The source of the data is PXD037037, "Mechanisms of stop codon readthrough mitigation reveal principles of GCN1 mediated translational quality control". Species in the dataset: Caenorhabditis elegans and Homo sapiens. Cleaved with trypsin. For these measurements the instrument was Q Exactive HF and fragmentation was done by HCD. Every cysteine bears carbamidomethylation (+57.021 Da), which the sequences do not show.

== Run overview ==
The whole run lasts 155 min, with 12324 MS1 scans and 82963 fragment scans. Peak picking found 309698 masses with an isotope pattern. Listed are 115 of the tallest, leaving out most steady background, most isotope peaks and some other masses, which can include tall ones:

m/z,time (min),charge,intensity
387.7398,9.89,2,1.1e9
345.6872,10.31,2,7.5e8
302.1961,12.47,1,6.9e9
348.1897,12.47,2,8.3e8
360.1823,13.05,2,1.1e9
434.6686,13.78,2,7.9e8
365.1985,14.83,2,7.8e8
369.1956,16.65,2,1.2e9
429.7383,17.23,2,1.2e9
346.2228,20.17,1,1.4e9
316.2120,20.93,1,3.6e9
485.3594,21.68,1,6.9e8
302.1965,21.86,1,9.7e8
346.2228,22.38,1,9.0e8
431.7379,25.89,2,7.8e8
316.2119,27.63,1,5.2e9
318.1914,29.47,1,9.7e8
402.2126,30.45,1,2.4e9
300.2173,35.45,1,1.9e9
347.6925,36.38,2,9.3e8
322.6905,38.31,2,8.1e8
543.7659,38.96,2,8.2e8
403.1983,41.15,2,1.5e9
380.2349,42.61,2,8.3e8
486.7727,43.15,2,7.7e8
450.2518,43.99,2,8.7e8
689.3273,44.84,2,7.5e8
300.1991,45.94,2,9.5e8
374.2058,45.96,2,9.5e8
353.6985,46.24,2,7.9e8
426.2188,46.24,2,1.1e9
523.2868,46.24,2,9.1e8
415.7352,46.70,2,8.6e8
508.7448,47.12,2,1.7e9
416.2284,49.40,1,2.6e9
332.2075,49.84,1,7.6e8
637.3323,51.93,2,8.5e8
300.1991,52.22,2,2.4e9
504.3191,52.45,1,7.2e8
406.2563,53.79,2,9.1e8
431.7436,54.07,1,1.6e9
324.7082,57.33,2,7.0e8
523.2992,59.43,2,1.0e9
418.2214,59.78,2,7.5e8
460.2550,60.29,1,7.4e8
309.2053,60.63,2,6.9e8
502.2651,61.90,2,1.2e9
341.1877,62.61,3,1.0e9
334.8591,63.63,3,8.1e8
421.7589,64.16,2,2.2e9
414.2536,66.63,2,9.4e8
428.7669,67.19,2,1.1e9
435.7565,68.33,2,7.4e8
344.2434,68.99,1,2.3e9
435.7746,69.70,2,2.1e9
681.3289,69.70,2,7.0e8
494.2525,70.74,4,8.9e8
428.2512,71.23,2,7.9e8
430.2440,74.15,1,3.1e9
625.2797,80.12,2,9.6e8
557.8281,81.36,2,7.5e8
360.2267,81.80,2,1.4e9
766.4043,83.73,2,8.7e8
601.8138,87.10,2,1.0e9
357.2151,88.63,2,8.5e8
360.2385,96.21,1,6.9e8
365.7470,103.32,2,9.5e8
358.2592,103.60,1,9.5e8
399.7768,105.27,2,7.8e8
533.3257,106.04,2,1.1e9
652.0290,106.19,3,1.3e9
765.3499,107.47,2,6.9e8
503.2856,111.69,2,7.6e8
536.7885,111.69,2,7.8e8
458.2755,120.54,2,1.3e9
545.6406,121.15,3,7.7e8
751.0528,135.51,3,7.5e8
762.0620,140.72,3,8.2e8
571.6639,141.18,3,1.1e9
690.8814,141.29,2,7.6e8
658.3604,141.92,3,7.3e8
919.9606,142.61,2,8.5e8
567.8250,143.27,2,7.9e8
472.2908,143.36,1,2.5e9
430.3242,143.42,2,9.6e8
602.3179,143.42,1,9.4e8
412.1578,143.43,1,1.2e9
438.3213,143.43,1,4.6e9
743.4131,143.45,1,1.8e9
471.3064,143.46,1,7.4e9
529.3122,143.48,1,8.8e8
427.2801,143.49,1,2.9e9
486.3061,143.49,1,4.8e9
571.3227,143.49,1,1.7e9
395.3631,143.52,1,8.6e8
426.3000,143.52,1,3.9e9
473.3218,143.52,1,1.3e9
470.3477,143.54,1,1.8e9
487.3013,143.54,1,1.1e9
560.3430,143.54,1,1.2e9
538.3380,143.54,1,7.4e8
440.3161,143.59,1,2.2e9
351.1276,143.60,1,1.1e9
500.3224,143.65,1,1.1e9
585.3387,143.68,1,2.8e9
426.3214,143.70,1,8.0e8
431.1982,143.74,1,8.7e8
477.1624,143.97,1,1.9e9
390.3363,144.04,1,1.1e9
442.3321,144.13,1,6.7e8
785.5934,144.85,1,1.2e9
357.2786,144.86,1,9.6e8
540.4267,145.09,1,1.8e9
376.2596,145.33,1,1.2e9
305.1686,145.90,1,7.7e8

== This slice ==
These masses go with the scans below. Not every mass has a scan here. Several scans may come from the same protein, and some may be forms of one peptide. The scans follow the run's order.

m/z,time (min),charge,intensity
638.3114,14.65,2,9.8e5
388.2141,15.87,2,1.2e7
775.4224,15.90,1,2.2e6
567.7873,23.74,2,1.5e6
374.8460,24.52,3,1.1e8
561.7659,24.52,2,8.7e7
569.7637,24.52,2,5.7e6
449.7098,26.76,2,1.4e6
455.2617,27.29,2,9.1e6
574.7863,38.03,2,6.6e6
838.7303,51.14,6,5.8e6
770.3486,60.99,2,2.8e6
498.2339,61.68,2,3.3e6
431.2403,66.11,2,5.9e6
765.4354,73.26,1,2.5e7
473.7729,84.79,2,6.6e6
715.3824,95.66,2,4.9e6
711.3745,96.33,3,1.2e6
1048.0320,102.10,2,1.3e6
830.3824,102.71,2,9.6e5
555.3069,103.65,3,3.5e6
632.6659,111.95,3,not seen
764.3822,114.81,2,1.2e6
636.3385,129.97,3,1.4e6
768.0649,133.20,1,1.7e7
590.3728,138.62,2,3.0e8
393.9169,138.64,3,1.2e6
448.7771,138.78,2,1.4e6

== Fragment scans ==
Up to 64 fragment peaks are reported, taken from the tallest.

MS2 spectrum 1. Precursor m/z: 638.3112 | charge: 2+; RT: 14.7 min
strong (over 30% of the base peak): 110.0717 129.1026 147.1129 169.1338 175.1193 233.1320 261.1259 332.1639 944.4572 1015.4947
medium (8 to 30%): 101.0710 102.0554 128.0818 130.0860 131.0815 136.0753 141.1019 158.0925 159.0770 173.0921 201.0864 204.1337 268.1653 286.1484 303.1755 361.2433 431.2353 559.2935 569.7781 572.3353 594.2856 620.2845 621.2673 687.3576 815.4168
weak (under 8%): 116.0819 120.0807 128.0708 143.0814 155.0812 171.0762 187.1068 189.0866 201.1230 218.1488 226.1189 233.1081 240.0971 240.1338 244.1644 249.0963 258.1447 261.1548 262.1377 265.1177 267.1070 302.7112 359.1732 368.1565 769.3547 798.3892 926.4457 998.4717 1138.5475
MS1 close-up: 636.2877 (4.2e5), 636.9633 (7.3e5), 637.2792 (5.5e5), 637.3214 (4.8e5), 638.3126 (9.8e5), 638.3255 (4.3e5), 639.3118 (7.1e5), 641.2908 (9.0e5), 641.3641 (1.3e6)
Candidate: M(ox)IAEQQQQQR
Confidence: 0.99
From: Egg-laying defective protein 27 (egl-27, Q09228)
Annotation:
175.1193: y1
303.1755: y2
431.2353: y3
559.2935: y4
687.3576: y5
815.4168: y6
944.4572: y7
1015.4947: y8
261.1259: b2
332.1639: b3
158.0925: y1-NH3
286.1484: y2-NH3
798.3892: y6-NH3
926.4457: y7-H2O
998.4717: y8-NH3
268.1653: b3-CH4SO
233.1320: a2
173.0921: internal AE-CO
201.0864: internal AE
101.0710: imm(Q)
102.0554: imm(E)

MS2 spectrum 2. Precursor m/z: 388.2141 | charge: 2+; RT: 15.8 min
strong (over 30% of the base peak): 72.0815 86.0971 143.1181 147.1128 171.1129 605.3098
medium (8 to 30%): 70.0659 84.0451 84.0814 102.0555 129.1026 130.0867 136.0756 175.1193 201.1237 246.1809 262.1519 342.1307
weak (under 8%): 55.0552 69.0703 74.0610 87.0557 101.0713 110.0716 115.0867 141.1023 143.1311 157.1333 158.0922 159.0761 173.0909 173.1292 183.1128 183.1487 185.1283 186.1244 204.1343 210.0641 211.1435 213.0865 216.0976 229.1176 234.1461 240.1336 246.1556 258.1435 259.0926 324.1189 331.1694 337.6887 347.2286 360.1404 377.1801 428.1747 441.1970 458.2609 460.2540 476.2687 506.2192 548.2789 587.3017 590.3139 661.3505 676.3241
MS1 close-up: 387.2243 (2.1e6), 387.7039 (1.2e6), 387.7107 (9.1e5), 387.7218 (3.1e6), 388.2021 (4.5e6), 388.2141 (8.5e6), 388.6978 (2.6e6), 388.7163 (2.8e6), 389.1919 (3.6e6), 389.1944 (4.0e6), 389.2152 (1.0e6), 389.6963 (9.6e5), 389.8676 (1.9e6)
Candidate: AVEETVK
Confidence: 0.90
From: Monoglyceride lipase faah-4 (faah-4, Q9U217)
Annotation:
147.1128: y1
246.1809: y2
347.2286: y3
476.2687: y4
605.3098: y5
171.1129: b2
129.1026: y1-H2O
130.0867: y1-NH3
458.2609: y4-H2O
587.3017: y5-H2O
143.1181: a2
173.1292: internal TV-CO
183.1128: internal TV-H2O
201.1237: internal TV
229.1176: internal VE
259.0926: internal EE
342.1307: internal EET-H2O
360.1404: internal EET
72.0815: imm(V)
74.0610: imm(T)
84.0451: imm(E-H2O)
84.0814: imm(K-NH3)
102.0555: imm(E)

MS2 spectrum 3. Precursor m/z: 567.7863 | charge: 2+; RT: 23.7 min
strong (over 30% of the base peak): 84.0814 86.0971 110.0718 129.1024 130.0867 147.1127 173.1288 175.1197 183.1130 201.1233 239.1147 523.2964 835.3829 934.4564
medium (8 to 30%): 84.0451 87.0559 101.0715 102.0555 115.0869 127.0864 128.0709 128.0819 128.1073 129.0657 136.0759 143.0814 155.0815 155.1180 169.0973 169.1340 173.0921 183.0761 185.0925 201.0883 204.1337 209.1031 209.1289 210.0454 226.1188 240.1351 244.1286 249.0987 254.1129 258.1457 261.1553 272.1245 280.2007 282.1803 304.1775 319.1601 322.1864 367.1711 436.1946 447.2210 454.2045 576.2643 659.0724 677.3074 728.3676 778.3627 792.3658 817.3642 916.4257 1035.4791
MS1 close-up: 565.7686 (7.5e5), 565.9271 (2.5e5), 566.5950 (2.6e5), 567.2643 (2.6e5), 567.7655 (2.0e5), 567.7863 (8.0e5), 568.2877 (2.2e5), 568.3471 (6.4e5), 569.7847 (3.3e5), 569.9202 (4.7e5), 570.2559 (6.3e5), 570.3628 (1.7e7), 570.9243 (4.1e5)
Candidate: VTVGTTEQDGK
Confidence: 0.99
From: Inositol polyphosphate 5-phosphatase (inpp-5K, P34370)
Annotation:
147.1127: y1
204.1337: y2
319.1601: y3
447.2210: y4
576.2643: y5
677.3074: y6
778.3627: y7
835.3829: y8
934.4564: y9
1035.4791: y10
201.1233: b2
129.1024: y1-H2O
130.0867: y1-NH3
817.3642: y8-H2O
916.4257: y9-H2O
183.1130: b2-H2O
282.1803: b3-H2O
173.1288: a2
240.1351: internal TVG-H2O
258.1457: internal TVG
84.0451: imm(E-H2O)
84.0814: imm(K-NH3)
101.0715: imm(Q)
102.0555: imm(E)

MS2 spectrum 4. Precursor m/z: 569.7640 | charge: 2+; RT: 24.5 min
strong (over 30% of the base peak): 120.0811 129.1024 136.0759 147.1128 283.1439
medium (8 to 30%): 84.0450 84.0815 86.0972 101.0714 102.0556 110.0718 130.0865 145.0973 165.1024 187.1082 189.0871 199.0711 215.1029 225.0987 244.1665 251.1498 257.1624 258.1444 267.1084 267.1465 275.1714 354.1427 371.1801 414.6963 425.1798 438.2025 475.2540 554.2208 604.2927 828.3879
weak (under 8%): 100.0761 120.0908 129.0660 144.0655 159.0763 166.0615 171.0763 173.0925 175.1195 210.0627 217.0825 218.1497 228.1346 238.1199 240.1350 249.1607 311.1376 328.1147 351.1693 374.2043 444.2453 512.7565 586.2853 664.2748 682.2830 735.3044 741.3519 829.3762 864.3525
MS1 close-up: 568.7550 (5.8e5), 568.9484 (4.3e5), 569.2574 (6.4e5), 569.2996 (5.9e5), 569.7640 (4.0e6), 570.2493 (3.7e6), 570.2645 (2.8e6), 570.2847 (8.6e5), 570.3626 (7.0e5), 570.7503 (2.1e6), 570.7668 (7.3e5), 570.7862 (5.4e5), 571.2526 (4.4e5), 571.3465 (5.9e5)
Candidate: no peptide assigned

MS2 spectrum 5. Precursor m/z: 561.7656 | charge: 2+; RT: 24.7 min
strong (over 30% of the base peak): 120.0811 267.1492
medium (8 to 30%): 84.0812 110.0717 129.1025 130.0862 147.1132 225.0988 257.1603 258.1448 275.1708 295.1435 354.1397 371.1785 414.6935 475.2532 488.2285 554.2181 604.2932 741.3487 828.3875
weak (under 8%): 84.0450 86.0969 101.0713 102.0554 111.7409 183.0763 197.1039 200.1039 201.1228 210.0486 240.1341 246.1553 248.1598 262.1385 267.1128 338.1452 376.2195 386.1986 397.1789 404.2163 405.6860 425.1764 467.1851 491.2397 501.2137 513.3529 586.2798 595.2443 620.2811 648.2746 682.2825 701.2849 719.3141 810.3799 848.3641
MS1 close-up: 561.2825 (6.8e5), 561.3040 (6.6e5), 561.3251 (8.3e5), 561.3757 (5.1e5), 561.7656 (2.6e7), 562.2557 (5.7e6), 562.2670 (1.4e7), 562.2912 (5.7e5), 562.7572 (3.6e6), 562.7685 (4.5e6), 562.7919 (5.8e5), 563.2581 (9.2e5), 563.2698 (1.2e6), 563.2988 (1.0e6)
Candidate: FFSHEAEQK
Confidence: 0.99
From: Large ribosomal subunit protein uL15 (rpl-27a, Q9BKU5)
Annotation:
147.1132: y1
275.1708: y2
404.2163: y3
475.2532: y4
604.2932: y5
741.3487: y6
371.1785: y6++
828.3875: y7
414.6935: y7++
488.2285: y8++
295.1435: b2
648.2746: b5
719.3141: b6
848.3641: b7
129.1025: y1-H2O
130.0862: y1-NH3
257.1603: y2-H2O
258.1448: y2-NH3
386.1986: y3-H2O
586.2798: y5-H2O
810.3799: y7-H2O
405.6860: y7-H2O++
267.1492: a2
620.2811: a5
197.1039: internal SH-CO
225.0988: internal SH
338.1452: internal HEA
354.1397: internal SHE
425.1764: internal SHEA
467.1851: internal HEAE
84.0450: imm(E-H2O)
84.0812: imm(K-NH3)
101.0713: imm(Q)
102.0554: imm(E)
110.0717: imm(H)
120.0811: imm(F)

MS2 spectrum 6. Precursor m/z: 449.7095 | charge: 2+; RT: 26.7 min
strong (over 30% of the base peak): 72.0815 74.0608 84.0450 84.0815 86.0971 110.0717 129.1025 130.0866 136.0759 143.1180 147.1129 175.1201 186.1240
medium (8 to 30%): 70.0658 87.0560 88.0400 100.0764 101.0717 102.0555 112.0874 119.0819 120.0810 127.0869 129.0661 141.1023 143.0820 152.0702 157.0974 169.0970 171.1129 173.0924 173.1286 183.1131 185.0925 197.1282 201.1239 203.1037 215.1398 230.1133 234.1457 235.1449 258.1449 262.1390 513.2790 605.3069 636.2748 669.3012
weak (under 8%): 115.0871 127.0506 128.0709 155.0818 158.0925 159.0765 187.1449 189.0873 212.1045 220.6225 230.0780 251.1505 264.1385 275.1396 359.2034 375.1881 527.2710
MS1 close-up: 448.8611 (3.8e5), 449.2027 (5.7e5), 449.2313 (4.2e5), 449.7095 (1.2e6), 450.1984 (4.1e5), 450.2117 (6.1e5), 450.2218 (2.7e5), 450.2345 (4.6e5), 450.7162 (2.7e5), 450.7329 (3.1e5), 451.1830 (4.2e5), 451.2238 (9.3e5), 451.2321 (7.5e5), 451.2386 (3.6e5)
Candidate: not identified

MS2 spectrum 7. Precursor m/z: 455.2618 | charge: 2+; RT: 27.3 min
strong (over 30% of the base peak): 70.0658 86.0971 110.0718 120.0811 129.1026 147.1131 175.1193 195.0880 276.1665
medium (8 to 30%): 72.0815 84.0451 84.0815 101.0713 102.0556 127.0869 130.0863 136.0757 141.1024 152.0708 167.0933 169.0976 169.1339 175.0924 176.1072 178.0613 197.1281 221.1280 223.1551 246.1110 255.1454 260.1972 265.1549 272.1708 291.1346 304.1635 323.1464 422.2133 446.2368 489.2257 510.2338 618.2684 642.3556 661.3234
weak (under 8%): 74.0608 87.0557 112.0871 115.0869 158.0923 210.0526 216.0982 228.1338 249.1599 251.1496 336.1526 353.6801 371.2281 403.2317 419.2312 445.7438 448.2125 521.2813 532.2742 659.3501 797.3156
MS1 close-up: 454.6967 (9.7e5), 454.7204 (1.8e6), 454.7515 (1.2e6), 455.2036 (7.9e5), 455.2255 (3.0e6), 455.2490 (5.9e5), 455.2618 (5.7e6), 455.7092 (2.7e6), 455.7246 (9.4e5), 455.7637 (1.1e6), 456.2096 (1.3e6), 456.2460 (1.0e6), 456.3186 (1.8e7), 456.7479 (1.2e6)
Candidate: GHQVVELK
Confidence: 0.99
From: Monoglyceride lipase faah-4 (faah-4, Q9U217)
Annotation:
147.1131: y1
260.1972: y2
195.0880: b2
323.1464: b3
422.2133: b4
521.2813: b5
129.1026: y1-H2O
130.0863: y1-NH3
371.2281: y3-H2O
167.0933: a2
72.0815: imm(V)
84.0451: imm(E-H2O)
84.0815: imm(K-NH3)
86.0971: imm(L/I)
101.0713: imm(Q)
102.0556: imm(E)
110.0718: imm(H)

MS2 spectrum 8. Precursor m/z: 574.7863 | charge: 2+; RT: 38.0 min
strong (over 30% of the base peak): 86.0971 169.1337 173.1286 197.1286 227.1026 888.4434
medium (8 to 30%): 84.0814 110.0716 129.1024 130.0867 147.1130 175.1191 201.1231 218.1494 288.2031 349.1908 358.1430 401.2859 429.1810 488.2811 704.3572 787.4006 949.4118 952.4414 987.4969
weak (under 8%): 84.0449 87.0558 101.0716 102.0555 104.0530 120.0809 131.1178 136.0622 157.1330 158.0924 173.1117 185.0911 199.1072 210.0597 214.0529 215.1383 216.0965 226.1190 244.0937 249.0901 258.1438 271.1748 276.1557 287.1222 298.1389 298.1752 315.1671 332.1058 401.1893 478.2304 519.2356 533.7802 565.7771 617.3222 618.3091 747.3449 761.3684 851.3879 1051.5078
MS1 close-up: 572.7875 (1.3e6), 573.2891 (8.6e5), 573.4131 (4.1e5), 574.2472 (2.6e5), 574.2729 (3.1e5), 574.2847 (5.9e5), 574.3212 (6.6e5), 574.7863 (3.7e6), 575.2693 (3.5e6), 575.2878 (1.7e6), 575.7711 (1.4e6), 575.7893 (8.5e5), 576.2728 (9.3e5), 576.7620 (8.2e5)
Candidate: PVTM(ox)SEAEIR
Confidence: 0.99
From: Serine/threonine-protein phosphatase PP1-alpha (gsp-1, Q27497)
Annotation:
175.1191: y1
288.2031: y2
488.2811: y4
617.3222: y5
704.3572: y6
851.3879: y7
952.4414: y8
1051.5078: y9
197.1286: b2
298.1752: b3
158.0924: y1-NH3
271.1748: y2-NH3
888.4434: y8-CH4SO
169.1337: a2
565.7771: parent-H2O++
84.0449: imm(E-H2O)
86.0971: imm(L/I)
102.0555: imm(E)
104.0530: imm(M)

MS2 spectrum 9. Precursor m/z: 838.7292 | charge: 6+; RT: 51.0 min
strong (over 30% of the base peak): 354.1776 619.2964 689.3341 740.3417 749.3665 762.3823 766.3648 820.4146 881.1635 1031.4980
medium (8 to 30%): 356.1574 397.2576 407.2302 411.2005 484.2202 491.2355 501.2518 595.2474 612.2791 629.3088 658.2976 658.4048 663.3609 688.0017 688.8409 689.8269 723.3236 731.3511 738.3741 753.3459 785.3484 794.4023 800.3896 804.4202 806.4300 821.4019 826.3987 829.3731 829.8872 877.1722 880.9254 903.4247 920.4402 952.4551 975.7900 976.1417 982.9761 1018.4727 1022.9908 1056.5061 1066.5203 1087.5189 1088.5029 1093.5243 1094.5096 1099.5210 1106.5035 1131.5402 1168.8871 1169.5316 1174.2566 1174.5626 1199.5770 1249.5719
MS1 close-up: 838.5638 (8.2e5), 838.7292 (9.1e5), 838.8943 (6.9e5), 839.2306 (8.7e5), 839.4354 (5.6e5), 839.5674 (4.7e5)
Candidate: not identified

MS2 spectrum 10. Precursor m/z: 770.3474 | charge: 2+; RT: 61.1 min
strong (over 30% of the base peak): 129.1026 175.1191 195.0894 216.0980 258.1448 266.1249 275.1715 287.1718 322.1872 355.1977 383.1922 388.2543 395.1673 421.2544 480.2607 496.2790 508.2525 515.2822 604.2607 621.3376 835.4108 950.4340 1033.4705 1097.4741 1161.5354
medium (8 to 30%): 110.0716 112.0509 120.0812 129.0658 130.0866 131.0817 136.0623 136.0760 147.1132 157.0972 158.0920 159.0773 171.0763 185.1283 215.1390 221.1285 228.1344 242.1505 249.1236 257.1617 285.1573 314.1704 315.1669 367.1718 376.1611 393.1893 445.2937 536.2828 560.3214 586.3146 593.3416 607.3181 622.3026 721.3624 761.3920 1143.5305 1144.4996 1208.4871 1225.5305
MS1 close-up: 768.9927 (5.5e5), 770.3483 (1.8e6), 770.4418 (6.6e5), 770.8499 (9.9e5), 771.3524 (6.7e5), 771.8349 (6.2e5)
Candidate: SAGVQM(ox)DNNADVFR
Confidence: 0.99
From: Vacuolar H ATPase (vha-20, Q9XTY9)
Annotation:
175.1191: y1
322.1872: y2
421.2544: y3
536.2828: y4
607.3181: y5
721.3624: y6
835.4108: y7
950.4340: y8
1097.4741: y9
1225.5305: y10
159.0773: b2
216.0980: b3
315.1669: b4
158.0920: y1-NH3
1033.4705: y9-CH4SO
1161.5354: y10-CH4SO
604.2607: y10-H2O++
131.0817: a2
287.1718: a4
228.1344: internal AGV
285.1573: internal GVQ
120.0812: imm(F)

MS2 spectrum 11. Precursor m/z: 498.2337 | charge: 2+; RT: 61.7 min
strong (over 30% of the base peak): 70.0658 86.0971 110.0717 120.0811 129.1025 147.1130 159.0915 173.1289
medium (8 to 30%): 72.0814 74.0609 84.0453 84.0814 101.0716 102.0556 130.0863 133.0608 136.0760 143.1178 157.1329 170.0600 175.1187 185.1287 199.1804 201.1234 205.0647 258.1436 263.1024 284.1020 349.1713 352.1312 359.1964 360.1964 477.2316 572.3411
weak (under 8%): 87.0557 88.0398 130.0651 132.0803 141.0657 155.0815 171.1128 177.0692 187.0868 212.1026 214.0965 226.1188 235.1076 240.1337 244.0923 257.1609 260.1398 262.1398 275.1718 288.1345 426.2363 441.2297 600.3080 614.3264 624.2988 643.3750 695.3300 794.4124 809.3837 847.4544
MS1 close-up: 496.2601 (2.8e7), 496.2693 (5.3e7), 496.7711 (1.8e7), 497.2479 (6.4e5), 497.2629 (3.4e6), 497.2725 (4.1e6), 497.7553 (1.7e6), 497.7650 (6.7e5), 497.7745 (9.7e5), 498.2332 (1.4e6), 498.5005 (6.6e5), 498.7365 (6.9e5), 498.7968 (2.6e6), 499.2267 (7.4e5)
Candidate: WNAFGASDK
Confidence: 0.99
From: C-type lectin domain-containing protein (clec-84, Q8WTL2)
Annotation:
147.1130: y1
262.1398: y2
349.1713: y3
477.2316: y5
624.2988: y6
695.3300: y7
809.3837: y8
129.1025: y1-H2O
130.0863: y1-NH3
284.1020: b2-NH3
84.0814: imm(K-NH3)
87.0557: imm(N)
88.0398: imm(D)
120.0811: imm(F)
159.0915: imm(W)

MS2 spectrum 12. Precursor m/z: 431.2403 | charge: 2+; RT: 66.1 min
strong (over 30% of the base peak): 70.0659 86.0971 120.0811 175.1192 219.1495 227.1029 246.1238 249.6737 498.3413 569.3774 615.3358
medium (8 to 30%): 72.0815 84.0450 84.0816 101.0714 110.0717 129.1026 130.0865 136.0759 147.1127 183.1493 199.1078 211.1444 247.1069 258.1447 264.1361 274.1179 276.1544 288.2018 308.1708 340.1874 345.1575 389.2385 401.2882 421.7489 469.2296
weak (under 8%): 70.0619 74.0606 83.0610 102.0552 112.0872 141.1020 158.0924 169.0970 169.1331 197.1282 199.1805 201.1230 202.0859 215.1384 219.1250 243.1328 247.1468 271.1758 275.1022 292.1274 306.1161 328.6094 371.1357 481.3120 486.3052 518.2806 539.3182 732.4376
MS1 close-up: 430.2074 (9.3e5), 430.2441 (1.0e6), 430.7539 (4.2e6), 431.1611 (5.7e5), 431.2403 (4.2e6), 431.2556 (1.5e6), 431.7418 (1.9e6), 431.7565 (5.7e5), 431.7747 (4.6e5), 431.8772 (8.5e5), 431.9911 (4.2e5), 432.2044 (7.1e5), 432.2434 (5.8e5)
Candidate: FVPEIEK
Confidence: 0.95
From: Uncharacterized helicase C28H8.3 (C28H8.3, Q09475)
Annotation:
147.1127: y1
276.1544: y2
389.2385: y3
518.2806: y4
615.3358: y5
308.1708: y5++
247.1468: b2
129.1026: y1-H2O
130.0865: y1-NH3
258.1447: y2-H2O
219.1495: a2
169.1331: internal VP-CO
197.1282: internal VP
199.1078: internal PE-CO
215.1384: internal EI-CO
227.1029: internal PE
243.1328: internal EI
340.1874: internal PEI
469.2296: internal PEIE
70.0659: imm(P)
72.0815: imm(V)
84.0450: imm(E-H2O)
84.0816: imm(K-NH3)
86.0971: imm(L/I)
102.0552: imm(E)
120.0811: imm(F)
Probably mixed in: QYAPLIR, charge 2, m/z 430.75; its peaks: y1 175.1192, y2 288.2018, b2 292.1274, y3 401.2882, y4 498.3413, y5 569.3774, y6 732.4376

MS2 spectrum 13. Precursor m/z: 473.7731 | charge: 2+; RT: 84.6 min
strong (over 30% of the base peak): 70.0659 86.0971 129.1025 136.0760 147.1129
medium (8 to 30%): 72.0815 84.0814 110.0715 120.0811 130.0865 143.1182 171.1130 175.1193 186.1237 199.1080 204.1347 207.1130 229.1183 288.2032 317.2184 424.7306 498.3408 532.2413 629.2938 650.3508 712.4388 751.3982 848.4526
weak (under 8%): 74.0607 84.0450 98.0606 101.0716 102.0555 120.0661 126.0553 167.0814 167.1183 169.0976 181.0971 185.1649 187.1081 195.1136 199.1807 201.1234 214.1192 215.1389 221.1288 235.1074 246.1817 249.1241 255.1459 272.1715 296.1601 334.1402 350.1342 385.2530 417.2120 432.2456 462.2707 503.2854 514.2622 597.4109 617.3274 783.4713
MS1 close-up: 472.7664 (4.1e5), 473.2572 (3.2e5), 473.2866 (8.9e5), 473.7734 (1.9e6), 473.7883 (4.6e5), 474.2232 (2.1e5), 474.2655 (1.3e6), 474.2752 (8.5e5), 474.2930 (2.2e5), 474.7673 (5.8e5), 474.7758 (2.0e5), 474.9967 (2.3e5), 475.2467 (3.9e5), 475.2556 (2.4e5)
Candidate: YADVIIPR
Confidence: 0.99
From: Probable uridine-cytidine kinase (B0001.4, Q17413) (or a close relative)
Annotation:
175.1193: y1
272.1715: y2
385.2530: y3
498.3408: y4
597.4109: y5
712.4388: y6
783.4713: y7
235.1074: b2
350.1342: b3
255.1459: y2-NH3
207.1130: a2
70.0659: imm(P)
72.0815: imm(V)
86.0971: imm(L/I)
136.0760: imm(Y)

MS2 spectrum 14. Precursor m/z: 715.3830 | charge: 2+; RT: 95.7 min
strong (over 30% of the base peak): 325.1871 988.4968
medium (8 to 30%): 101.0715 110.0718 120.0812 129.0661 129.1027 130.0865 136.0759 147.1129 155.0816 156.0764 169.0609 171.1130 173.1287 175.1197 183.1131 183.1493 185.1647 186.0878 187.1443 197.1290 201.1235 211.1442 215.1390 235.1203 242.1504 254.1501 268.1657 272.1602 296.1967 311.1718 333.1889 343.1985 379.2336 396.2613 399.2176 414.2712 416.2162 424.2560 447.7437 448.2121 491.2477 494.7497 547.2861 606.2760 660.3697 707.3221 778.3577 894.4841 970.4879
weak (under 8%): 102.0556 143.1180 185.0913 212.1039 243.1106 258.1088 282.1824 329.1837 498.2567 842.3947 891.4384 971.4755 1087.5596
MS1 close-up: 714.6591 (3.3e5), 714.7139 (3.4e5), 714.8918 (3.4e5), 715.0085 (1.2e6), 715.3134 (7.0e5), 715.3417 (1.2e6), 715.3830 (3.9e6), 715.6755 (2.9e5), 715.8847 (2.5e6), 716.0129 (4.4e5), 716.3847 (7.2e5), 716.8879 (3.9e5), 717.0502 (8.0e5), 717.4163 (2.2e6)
Candidate: AGLTVPLATDTNEK
Confidence: 0.99
From: Uncharacterized helicase C28H8.3 (C28H8.3, Q09475)
Annotation:
147.1129: y1
491.2477: y4
606.2760: y5
707.3221: y6
778.3577: y7
891.4384: y8
988.4968: y9
494.7497: y9++
1087.5596: y10
129.0661: b2
242.1504: b3
343.1985: b4
129.1027: y1-H2O
130.0865: y1-NH3
970.4879: y9-H2O
971.4755: y9-NH3
325.1871: b4-H2O
424.2560: b5-H2O
101.0715: a2
254.1501: internal GLT-H2O
272.1602: internal GLT
282.1824: internal PLA
498.2567: internal PLATD
102.0556: imm(E)

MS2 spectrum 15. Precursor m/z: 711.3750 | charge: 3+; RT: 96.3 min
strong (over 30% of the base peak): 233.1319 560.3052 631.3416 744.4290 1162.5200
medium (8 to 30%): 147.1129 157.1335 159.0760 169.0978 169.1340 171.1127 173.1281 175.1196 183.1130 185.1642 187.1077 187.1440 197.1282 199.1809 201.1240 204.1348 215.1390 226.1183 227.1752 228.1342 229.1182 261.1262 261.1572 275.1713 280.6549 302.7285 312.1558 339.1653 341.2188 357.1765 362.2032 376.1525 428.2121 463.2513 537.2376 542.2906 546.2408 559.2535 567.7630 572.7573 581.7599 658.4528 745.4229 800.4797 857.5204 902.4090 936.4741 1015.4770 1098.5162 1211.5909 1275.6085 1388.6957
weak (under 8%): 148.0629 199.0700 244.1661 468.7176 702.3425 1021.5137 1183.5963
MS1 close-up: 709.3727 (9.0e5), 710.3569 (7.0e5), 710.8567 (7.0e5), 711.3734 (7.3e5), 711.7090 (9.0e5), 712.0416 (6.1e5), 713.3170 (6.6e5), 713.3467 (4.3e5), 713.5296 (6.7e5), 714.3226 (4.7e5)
Candidate: M(ox)LDSVDRGNSALIIAPTSAGK
Confidence: 0.99
From: Uncharacterized helicase C28H8.3 (C28H8.3, Q09475)
Annotation:
147.1129: y1
204.1348: y2
275.1713: y3
362.2032: y4
463.2513: y5
560.3052: y6
280.6549: y6++
631.3416: y7
744.4290: y8
857.5204: y9
261.1262: b2
376.1525: b3
546.2408: b10++
1162.5200: b11
581.7599: b11++
1275.6085: b12
1388.6957: b13
187.1077: y2-NH3
542.2906: y6-H2O
197.1282: b2-CH4SO
312.1558: b3-CH4SO
537.2376: b10-H2O++
1098.5162: b11-CH4SO
572.7573: b11-H2O++
233.1319: a2
159.0760: internal SA
169.0978: internal AP
199.1809: internal LI-CO
201.1240: internal LD-CO
227.1752: internal LI
229.1182: internal LD
357.1765: internal APTS

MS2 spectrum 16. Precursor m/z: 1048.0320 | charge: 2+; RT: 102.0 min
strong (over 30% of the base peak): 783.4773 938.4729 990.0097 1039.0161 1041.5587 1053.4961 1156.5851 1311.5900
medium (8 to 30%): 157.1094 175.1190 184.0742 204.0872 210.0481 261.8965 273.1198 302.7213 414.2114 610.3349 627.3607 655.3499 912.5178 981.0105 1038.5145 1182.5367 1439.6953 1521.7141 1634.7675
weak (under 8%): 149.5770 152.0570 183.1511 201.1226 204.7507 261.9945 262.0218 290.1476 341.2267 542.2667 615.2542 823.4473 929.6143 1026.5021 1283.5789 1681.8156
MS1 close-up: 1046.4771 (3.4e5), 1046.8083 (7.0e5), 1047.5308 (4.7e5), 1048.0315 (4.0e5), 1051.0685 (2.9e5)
Candidate: RGAEQIPADDEEPIIGIRD with an M+1 precursor
Confidence: 0.99
From: Systemic RNA interference defective protein 5 (sid-5, Q19443)
Annotation:
290.1476: y2
783.4773: y7
912.5178: y8
1041.5587: y9
1156.5851: y10
1439.6953: y13
414.2114: b4
542.2667: b5
655.3499: b6
823.4473: b8
938.4729: b9
1053.4961: b10
1182.5367: b11
1311.5900: b12
1521.7141: b14
981.0105: b18++
273.1198: y2-NH3
627.3607: a6
1038.5145: parent-H2O++
1039.0161: parent-NH3++

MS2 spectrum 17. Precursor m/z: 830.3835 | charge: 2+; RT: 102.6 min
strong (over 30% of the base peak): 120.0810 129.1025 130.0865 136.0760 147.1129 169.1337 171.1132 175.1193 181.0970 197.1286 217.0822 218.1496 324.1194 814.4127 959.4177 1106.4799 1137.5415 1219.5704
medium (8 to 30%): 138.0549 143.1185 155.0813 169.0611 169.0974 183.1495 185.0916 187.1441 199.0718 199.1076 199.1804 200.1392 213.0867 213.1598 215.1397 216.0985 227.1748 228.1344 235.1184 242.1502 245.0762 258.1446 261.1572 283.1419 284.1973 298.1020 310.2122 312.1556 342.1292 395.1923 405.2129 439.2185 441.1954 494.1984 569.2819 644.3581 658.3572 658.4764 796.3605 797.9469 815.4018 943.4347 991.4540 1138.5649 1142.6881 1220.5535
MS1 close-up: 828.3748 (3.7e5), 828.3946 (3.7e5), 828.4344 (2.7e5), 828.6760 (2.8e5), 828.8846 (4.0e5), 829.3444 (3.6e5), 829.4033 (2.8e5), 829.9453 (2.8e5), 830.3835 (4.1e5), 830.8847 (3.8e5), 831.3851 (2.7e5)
Candidate: EDPVIFYNNEYEK
Confidence: 0.99
From: BZIP domain-containing protein (nosr-1, Q8I4E8)
Annotation:
147.1129: y1
439.2185: y3
796.3605: y6
959.4177: y7
1106.4799: y8
1219.5704: y9
245.0762: b2
342.1292: b3
441.1954: b4
129.1025: y1-H2O
130.0865: y1-NH3
258.1446: y2-H2O
324.1194: b3-H2O
217.0822: a2
310.2122: internal PVI
312.1556: internal DPV
120.0810: imm(F)
136.0760: imm(Y)

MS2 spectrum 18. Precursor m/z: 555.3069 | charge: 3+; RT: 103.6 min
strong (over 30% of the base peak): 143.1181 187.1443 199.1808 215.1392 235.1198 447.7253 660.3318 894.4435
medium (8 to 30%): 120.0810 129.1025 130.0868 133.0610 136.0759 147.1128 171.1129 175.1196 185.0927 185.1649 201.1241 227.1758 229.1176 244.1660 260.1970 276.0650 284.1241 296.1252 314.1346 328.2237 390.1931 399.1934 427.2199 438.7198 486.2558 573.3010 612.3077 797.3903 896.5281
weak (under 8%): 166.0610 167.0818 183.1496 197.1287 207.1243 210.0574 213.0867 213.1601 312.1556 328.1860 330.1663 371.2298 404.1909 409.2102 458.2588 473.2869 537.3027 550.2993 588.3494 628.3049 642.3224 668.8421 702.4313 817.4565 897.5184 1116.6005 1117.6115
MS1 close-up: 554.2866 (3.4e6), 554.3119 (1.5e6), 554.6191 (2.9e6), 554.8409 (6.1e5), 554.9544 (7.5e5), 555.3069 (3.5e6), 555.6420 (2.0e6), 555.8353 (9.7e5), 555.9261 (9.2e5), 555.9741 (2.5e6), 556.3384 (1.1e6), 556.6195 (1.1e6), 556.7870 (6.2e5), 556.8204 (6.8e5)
Candidate: TLLLLTDPHSPETAR
Confidence: 0.99
From: Neprilysin-1 (nep-1, Q18673)
Annotation:
175.1196: y1
573.3010: y5
660.3318: y6
797.3903: y7
894.4435: y8
447.7253: y8++
612.3077: y11++
668.8421: y12++
215.1392: b2
328.2237: b3
642.3224: y6-H2O
390.1931: y7-H2O++
438.7198: y8-H2O++
197.1287: b2-H2O
537.3027: b10-H2O++
187.1443: a2
167.0818: internal SP-H2O
185.0927: internal SP
199.1808: internal LL-CO
207.1243: internal PH-CO
213.0867: internal DP
227.1758: internal LL
235.1198: internal PH
296.1252: internal TDP-H2O
312.1556: internal LTD-H2O
314.1346: internal TDP
330.1663: internal LTD
427.2199: internal LTDP

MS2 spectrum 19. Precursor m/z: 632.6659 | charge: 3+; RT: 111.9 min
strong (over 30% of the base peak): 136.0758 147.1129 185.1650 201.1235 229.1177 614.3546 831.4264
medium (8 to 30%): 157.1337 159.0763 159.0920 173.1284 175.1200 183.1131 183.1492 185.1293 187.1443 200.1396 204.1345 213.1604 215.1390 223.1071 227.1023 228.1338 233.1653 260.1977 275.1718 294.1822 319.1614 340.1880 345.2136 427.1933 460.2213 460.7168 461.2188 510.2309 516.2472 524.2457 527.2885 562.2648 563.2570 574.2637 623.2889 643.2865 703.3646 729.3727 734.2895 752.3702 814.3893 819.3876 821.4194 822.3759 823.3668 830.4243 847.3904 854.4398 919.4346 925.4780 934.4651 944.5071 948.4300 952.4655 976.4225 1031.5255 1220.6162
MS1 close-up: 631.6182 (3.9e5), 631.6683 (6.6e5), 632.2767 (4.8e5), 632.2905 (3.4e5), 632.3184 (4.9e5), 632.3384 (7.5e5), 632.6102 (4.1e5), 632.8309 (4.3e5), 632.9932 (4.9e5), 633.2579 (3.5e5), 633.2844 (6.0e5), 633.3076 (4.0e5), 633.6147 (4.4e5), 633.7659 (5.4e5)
Candidate: IN(deam)LDGHTLSIQGEQELK
Confidence: 0.95
From: Heat shock protein Hsp-16.1/Hsp-16.11 (hsp-16.1, P34696)
Annotation:
147.1129: y1
260.1977: y2
703.3646: y6
831.4264: y7
944.5071: y8
1031.5255: y9
229.1177: b2
752.3702: b7
952.4655: b9
814.3893: y7-NH3
934.4651: b9-H2O
201.1235: a2

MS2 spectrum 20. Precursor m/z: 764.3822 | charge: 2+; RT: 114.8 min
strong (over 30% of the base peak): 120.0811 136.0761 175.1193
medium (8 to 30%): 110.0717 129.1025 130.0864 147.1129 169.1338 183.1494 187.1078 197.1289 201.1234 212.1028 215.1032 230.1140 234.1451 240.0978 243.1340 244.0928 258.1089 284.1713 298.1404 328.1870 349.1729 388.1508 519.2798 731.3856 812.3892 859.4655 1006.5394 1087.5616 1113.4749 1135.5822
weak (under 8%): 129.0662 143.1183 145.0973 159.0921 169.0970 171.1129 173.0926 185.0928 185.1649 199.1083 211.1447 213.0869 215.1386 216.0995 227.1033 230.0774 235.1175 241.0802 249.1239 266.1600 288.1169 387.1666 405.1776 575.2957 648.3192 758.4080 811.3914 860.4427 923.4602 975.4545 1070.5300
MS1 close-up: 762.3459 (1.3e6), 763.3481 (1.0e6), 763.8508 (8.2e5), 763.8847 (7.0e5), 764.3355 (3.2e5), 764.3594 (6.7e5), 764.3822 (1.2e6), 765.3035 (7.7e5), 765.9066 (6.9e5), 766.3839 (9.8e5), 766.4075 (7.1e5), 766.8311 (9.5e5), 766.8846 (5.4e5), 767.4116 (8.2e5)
Candidate: DVIEFTAM(ox)QSLTR with an M+1 precursor
Confidence: 0.65
From: Ufm1-specific protease (odr-8, Q94218), if the peptide is right
Annotation:
175.1193: y1
923.4602: y8
1070.5300: y9
215.1032: b2
328.1870: b3
859.4655: y8-CH4SO
1006.5394: y9-CH4SO
1135.5822: y10-CH4SO
648.3192: y11-NH3++
187.1078: a2
120.0811: imm(F)

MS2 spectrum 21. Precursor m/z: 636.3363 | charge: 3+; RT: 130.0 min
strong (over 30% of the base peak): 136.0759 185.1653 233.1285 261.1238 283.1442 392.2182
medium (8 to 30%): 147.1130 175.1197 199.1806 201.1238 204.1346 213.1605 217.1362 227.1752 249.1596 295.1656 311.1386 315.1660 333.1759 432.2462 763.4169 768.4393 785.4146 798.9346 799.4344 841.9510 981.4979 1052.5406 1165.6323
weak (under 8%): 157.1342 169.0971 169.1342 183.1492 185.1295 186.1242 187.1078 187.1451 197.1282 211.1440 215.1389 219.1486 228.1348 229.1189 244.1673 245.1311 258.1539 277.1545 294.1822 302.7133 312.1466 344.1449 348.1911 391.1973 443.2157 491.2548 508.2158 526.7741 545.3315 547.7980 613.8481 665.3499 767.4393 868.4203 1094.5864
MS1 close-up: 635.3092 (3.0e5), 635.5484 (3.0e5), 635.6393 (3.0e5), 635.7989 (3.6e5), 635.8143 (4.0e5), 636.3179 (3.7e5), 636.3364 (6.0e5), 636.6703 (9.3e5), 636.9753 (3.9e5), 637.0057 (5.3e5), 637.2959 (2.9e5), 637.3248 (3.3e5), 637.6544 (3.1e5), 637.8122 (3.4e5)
Candidate: YFAPVDDRDAVLIVEGK
Confidence: 0.99
From: BTB/POZ domain-containing protein Y57A10B.3 (btb-14, Q9XWH8)
Annotation:
147.1130: y1
204.1346: y2
333.1759: y3
432.2462: y4
545.3315: y5
665.3499: y12++
763.4169: y14++
798.9346: y15++
311.1386: b2
186.1242: y2-H2O
187.1078: y2-NH3
315.1660: y3-H2O
283.1442: a2
169.0971: internal AP
169.1342: internal PV-CO
185.1653: internal VL-CO
197.1282: internal PV
199.1806: internal LI-CO
201.1238: internal VE-CO
213.1605: internal VL
227.1752: internal LI
229.1189: internal VE
136.0759: imm(Y)
799.4344: y15++ 13C

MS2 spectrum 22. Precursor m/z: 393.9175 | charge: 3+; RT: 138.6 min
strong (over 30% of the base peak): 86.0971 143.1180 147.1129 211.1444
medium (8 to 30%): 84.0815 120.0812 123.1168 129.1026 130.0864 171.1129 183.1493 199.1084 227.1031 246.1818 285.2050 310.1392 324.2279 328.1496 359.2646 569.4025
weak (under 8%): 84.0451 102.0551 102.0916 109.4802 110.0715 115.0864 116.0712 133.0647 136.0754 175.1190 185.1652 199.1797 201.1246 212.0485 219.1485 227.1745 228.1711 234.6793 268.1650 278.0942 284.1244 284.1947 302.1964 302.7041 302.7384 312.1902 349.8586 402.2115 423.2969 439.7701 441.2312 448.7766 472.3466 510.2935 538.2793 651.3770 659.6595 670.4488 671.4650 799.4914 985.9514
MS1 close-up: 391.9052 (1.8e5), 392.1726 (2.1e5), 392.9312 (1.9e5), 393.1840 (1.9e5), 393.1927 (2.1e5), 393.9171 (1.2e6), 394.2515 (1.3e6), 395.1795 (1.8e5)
Candidate: GLLPETPLIVK
Confidence: 0.99
From: Large ribosomal subunit protein uL15 (rpl-27a, Q9BKU5)
Annotation:
147.1129: y1
246.1818: y2
359.2646: y3
472.3466: y4
569.4025: y5
285.2050: y5++
670.4488: y6
799.4914: y7
448.7766: y8++
171.1129: b2
284.1947: b3
510.2935: b5
129.1026: y1-H2O
130.0864: y1-NH3
228.1711: y2-H2O
439.7701: y8-H2O++
143.1180: a2
183.1493: internal LP-CO
199.1084: internal TP
199.1797: internal LL-CO
211.1444: internal LP
227.1031: internal PE
227.1745: internal LL
310.1392: internal PET-H2O
312.1902: internal TPL
324.2279: internal LLP
328.1496: internal PET
423.2969: internal PLIV
441.2312: internal LPET
84.0451: imm(E-H2O)
84.0815: imm(K-NH3)
86.0971: imm(L/I)
102.0551: imm(E)

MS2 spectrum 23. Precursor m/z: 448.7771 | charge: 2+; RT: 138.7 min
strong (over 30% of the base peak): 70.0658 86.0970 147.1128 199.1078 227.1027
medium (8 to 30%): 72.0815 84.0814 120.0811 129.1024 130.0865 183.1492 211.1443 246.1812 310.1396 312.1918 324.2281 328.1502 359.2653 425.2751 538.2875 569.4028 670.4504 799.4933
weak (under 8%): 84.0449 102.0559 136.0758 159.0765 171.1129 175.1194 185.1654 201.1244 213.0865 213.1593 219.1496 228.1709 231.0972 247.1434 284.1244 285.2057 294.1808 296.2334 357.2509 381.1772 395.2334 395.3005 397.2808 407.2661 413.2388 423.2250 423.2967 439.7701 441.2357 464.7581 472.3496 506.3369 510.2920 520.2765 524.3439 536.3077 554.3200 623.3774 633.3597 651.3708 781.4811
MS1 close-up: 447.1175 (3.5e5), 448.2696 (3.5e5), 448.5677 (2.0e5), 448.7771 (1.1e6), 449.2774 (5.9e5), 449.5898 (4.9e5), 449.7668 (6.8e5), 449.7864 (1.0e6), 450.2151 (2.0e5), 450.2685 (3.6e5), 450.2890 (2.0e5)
Against scan 22, the neutral mass is about 283.19 Da lighter. Recurring here: scan 22's y1, y2, y3, y4, y5, y5++, y6 and y7. Moved by the same mass: scan 22's b5 to 227.1027 (b2 here).
Candidate: PETPLIVK
Confidence: 0.99
From: Large ribosomal subunit protein uL15 (rpl-27a, Q9BKU5)
Annotation:
147.1128: y1
246.1812: y2
359.2653: y3
472.3496: y4
569.4028: y5
285.2057: y5++
670.4504: y6
799.4933: y7
227.1027: b2
328.1502: b3
538.2875: b5
651.3708: b6
129.1024: y1-H2O
130.0865: y1-NH3
228.1709: y2-H2O
781.4811: y7-H2O
310.1396: b3-H2O
520.2765: b5-H2O
633.3597: b6-H2O
199.1078: a2
510.2920: a5
623.3774: a6
439.7701: parent-H2O++
183.1492: internal PL-CO
185.1654: internal IV-CO
211.1443: internal PL
213.0865: internal ET-H2O
213.1593: internal IV
231.0972: internal ET
294.1808: internal TPL-H2O
312.1918: internal TPL
324.2281: internal PLI
423.2967: internal PLIV
425.2751: internal TPLI
441.2357: internal ETPL
70.0658: imm(P)
72.0815: imm(V)
84.0449: imm(E-H2O)
84.0814: imm(K-NH3)
86.0970: imm(L/I)
102.0559: imm(E)

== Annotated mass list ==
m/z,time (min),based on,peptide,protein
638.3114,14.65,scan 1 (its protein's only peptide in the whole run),M(ox)IAEQQQQQR,egl-27 (rests on one peptide)
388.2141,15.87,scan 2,AVEETVK,faah-4
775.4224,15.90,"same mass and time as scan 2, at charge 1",AVEETVK,faah-4
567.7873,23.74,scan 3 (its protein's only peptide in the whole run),VTVGTTEQDGK,inpp-5K (rests on one peptide)
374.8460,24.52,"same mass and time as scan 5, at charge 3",FFSHEAEQK,rpl-27a
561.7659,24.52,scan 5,FFSHEAEQK,rpl-27a
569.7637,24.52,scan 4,unknown,-
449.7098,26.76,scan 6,unknown,-
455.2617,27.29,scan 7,GHQVVELK,faah-4
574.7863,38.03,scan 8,PVTM(ox)SEAEIR,gsp-1
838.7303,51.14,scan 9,unknown,-
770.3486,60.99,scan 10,SAGVQM(ox)DNNADVFR,vha-20
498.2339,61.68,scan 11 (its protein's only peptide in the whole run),WNAFGASDK,clec-84 (rests on one peptide)
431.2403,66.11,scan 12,FVPEIEK,C28H8.3
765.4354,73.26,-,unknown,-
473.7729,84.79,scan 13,YADVIIPR,B0001.4 (or a close relative)
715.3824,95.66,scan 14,AGLTVPLATDTNEK,C28H8.3
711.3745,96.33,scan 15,M(ox)LDSVDRGNSALIIAPTSAGK,C28H8.3
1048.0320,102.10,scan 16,RGAEQIPADDEEPIIGIRD with an M+1 precursor,sid-5
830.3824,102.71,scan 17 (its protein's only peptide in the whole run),EDPVIFYNNEYEK,nosr-1 (rests on one peptide)
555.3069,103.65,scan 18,TLLLLTDPHSPETAR,nep-1
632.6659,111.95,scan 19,IN(deam)LDGHTLSIQGEQELK,hsp-16.1
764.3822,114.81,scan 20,DVIEFTAM(ox)QSLTR with an M+1 precursor (uncertain),"odr-8, if the peptide is right"
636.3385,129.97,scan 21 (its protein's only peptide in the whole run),YFAPVDDRDAVLIVEGK,btb-14 (rests on one peptide)
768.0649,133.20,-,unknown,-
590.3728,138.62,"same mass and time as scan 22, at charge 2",GLLPETPLIVK,rpl-27a
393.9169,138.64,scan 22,GLLPETPLIVK,rpl-27a
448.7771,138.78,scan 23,PETPLIVK,rpl-27a

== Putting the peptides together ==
- Scans 2 and 7: 2 peptides of Monoglyceride lipase faah-4 (faah-4, Q9U217). These scans cover residues 368-374 and 380-387 of its 647 residues.
- Scans 5, 22 and 23: 3 peptides of Large ribosomal subunit protein uL15 (rpl-27a, Q9BKU5). These scans cover residues 112-122 and 125-133 of its 145 residues.
- Scans 12, 14 and 15: 3 peptides of Uncharacterized helicase C28H8.3 (C28H8.3, Q09475). These scans cover residues 439-452, 481-487 and 792-812 of its 1714 residues.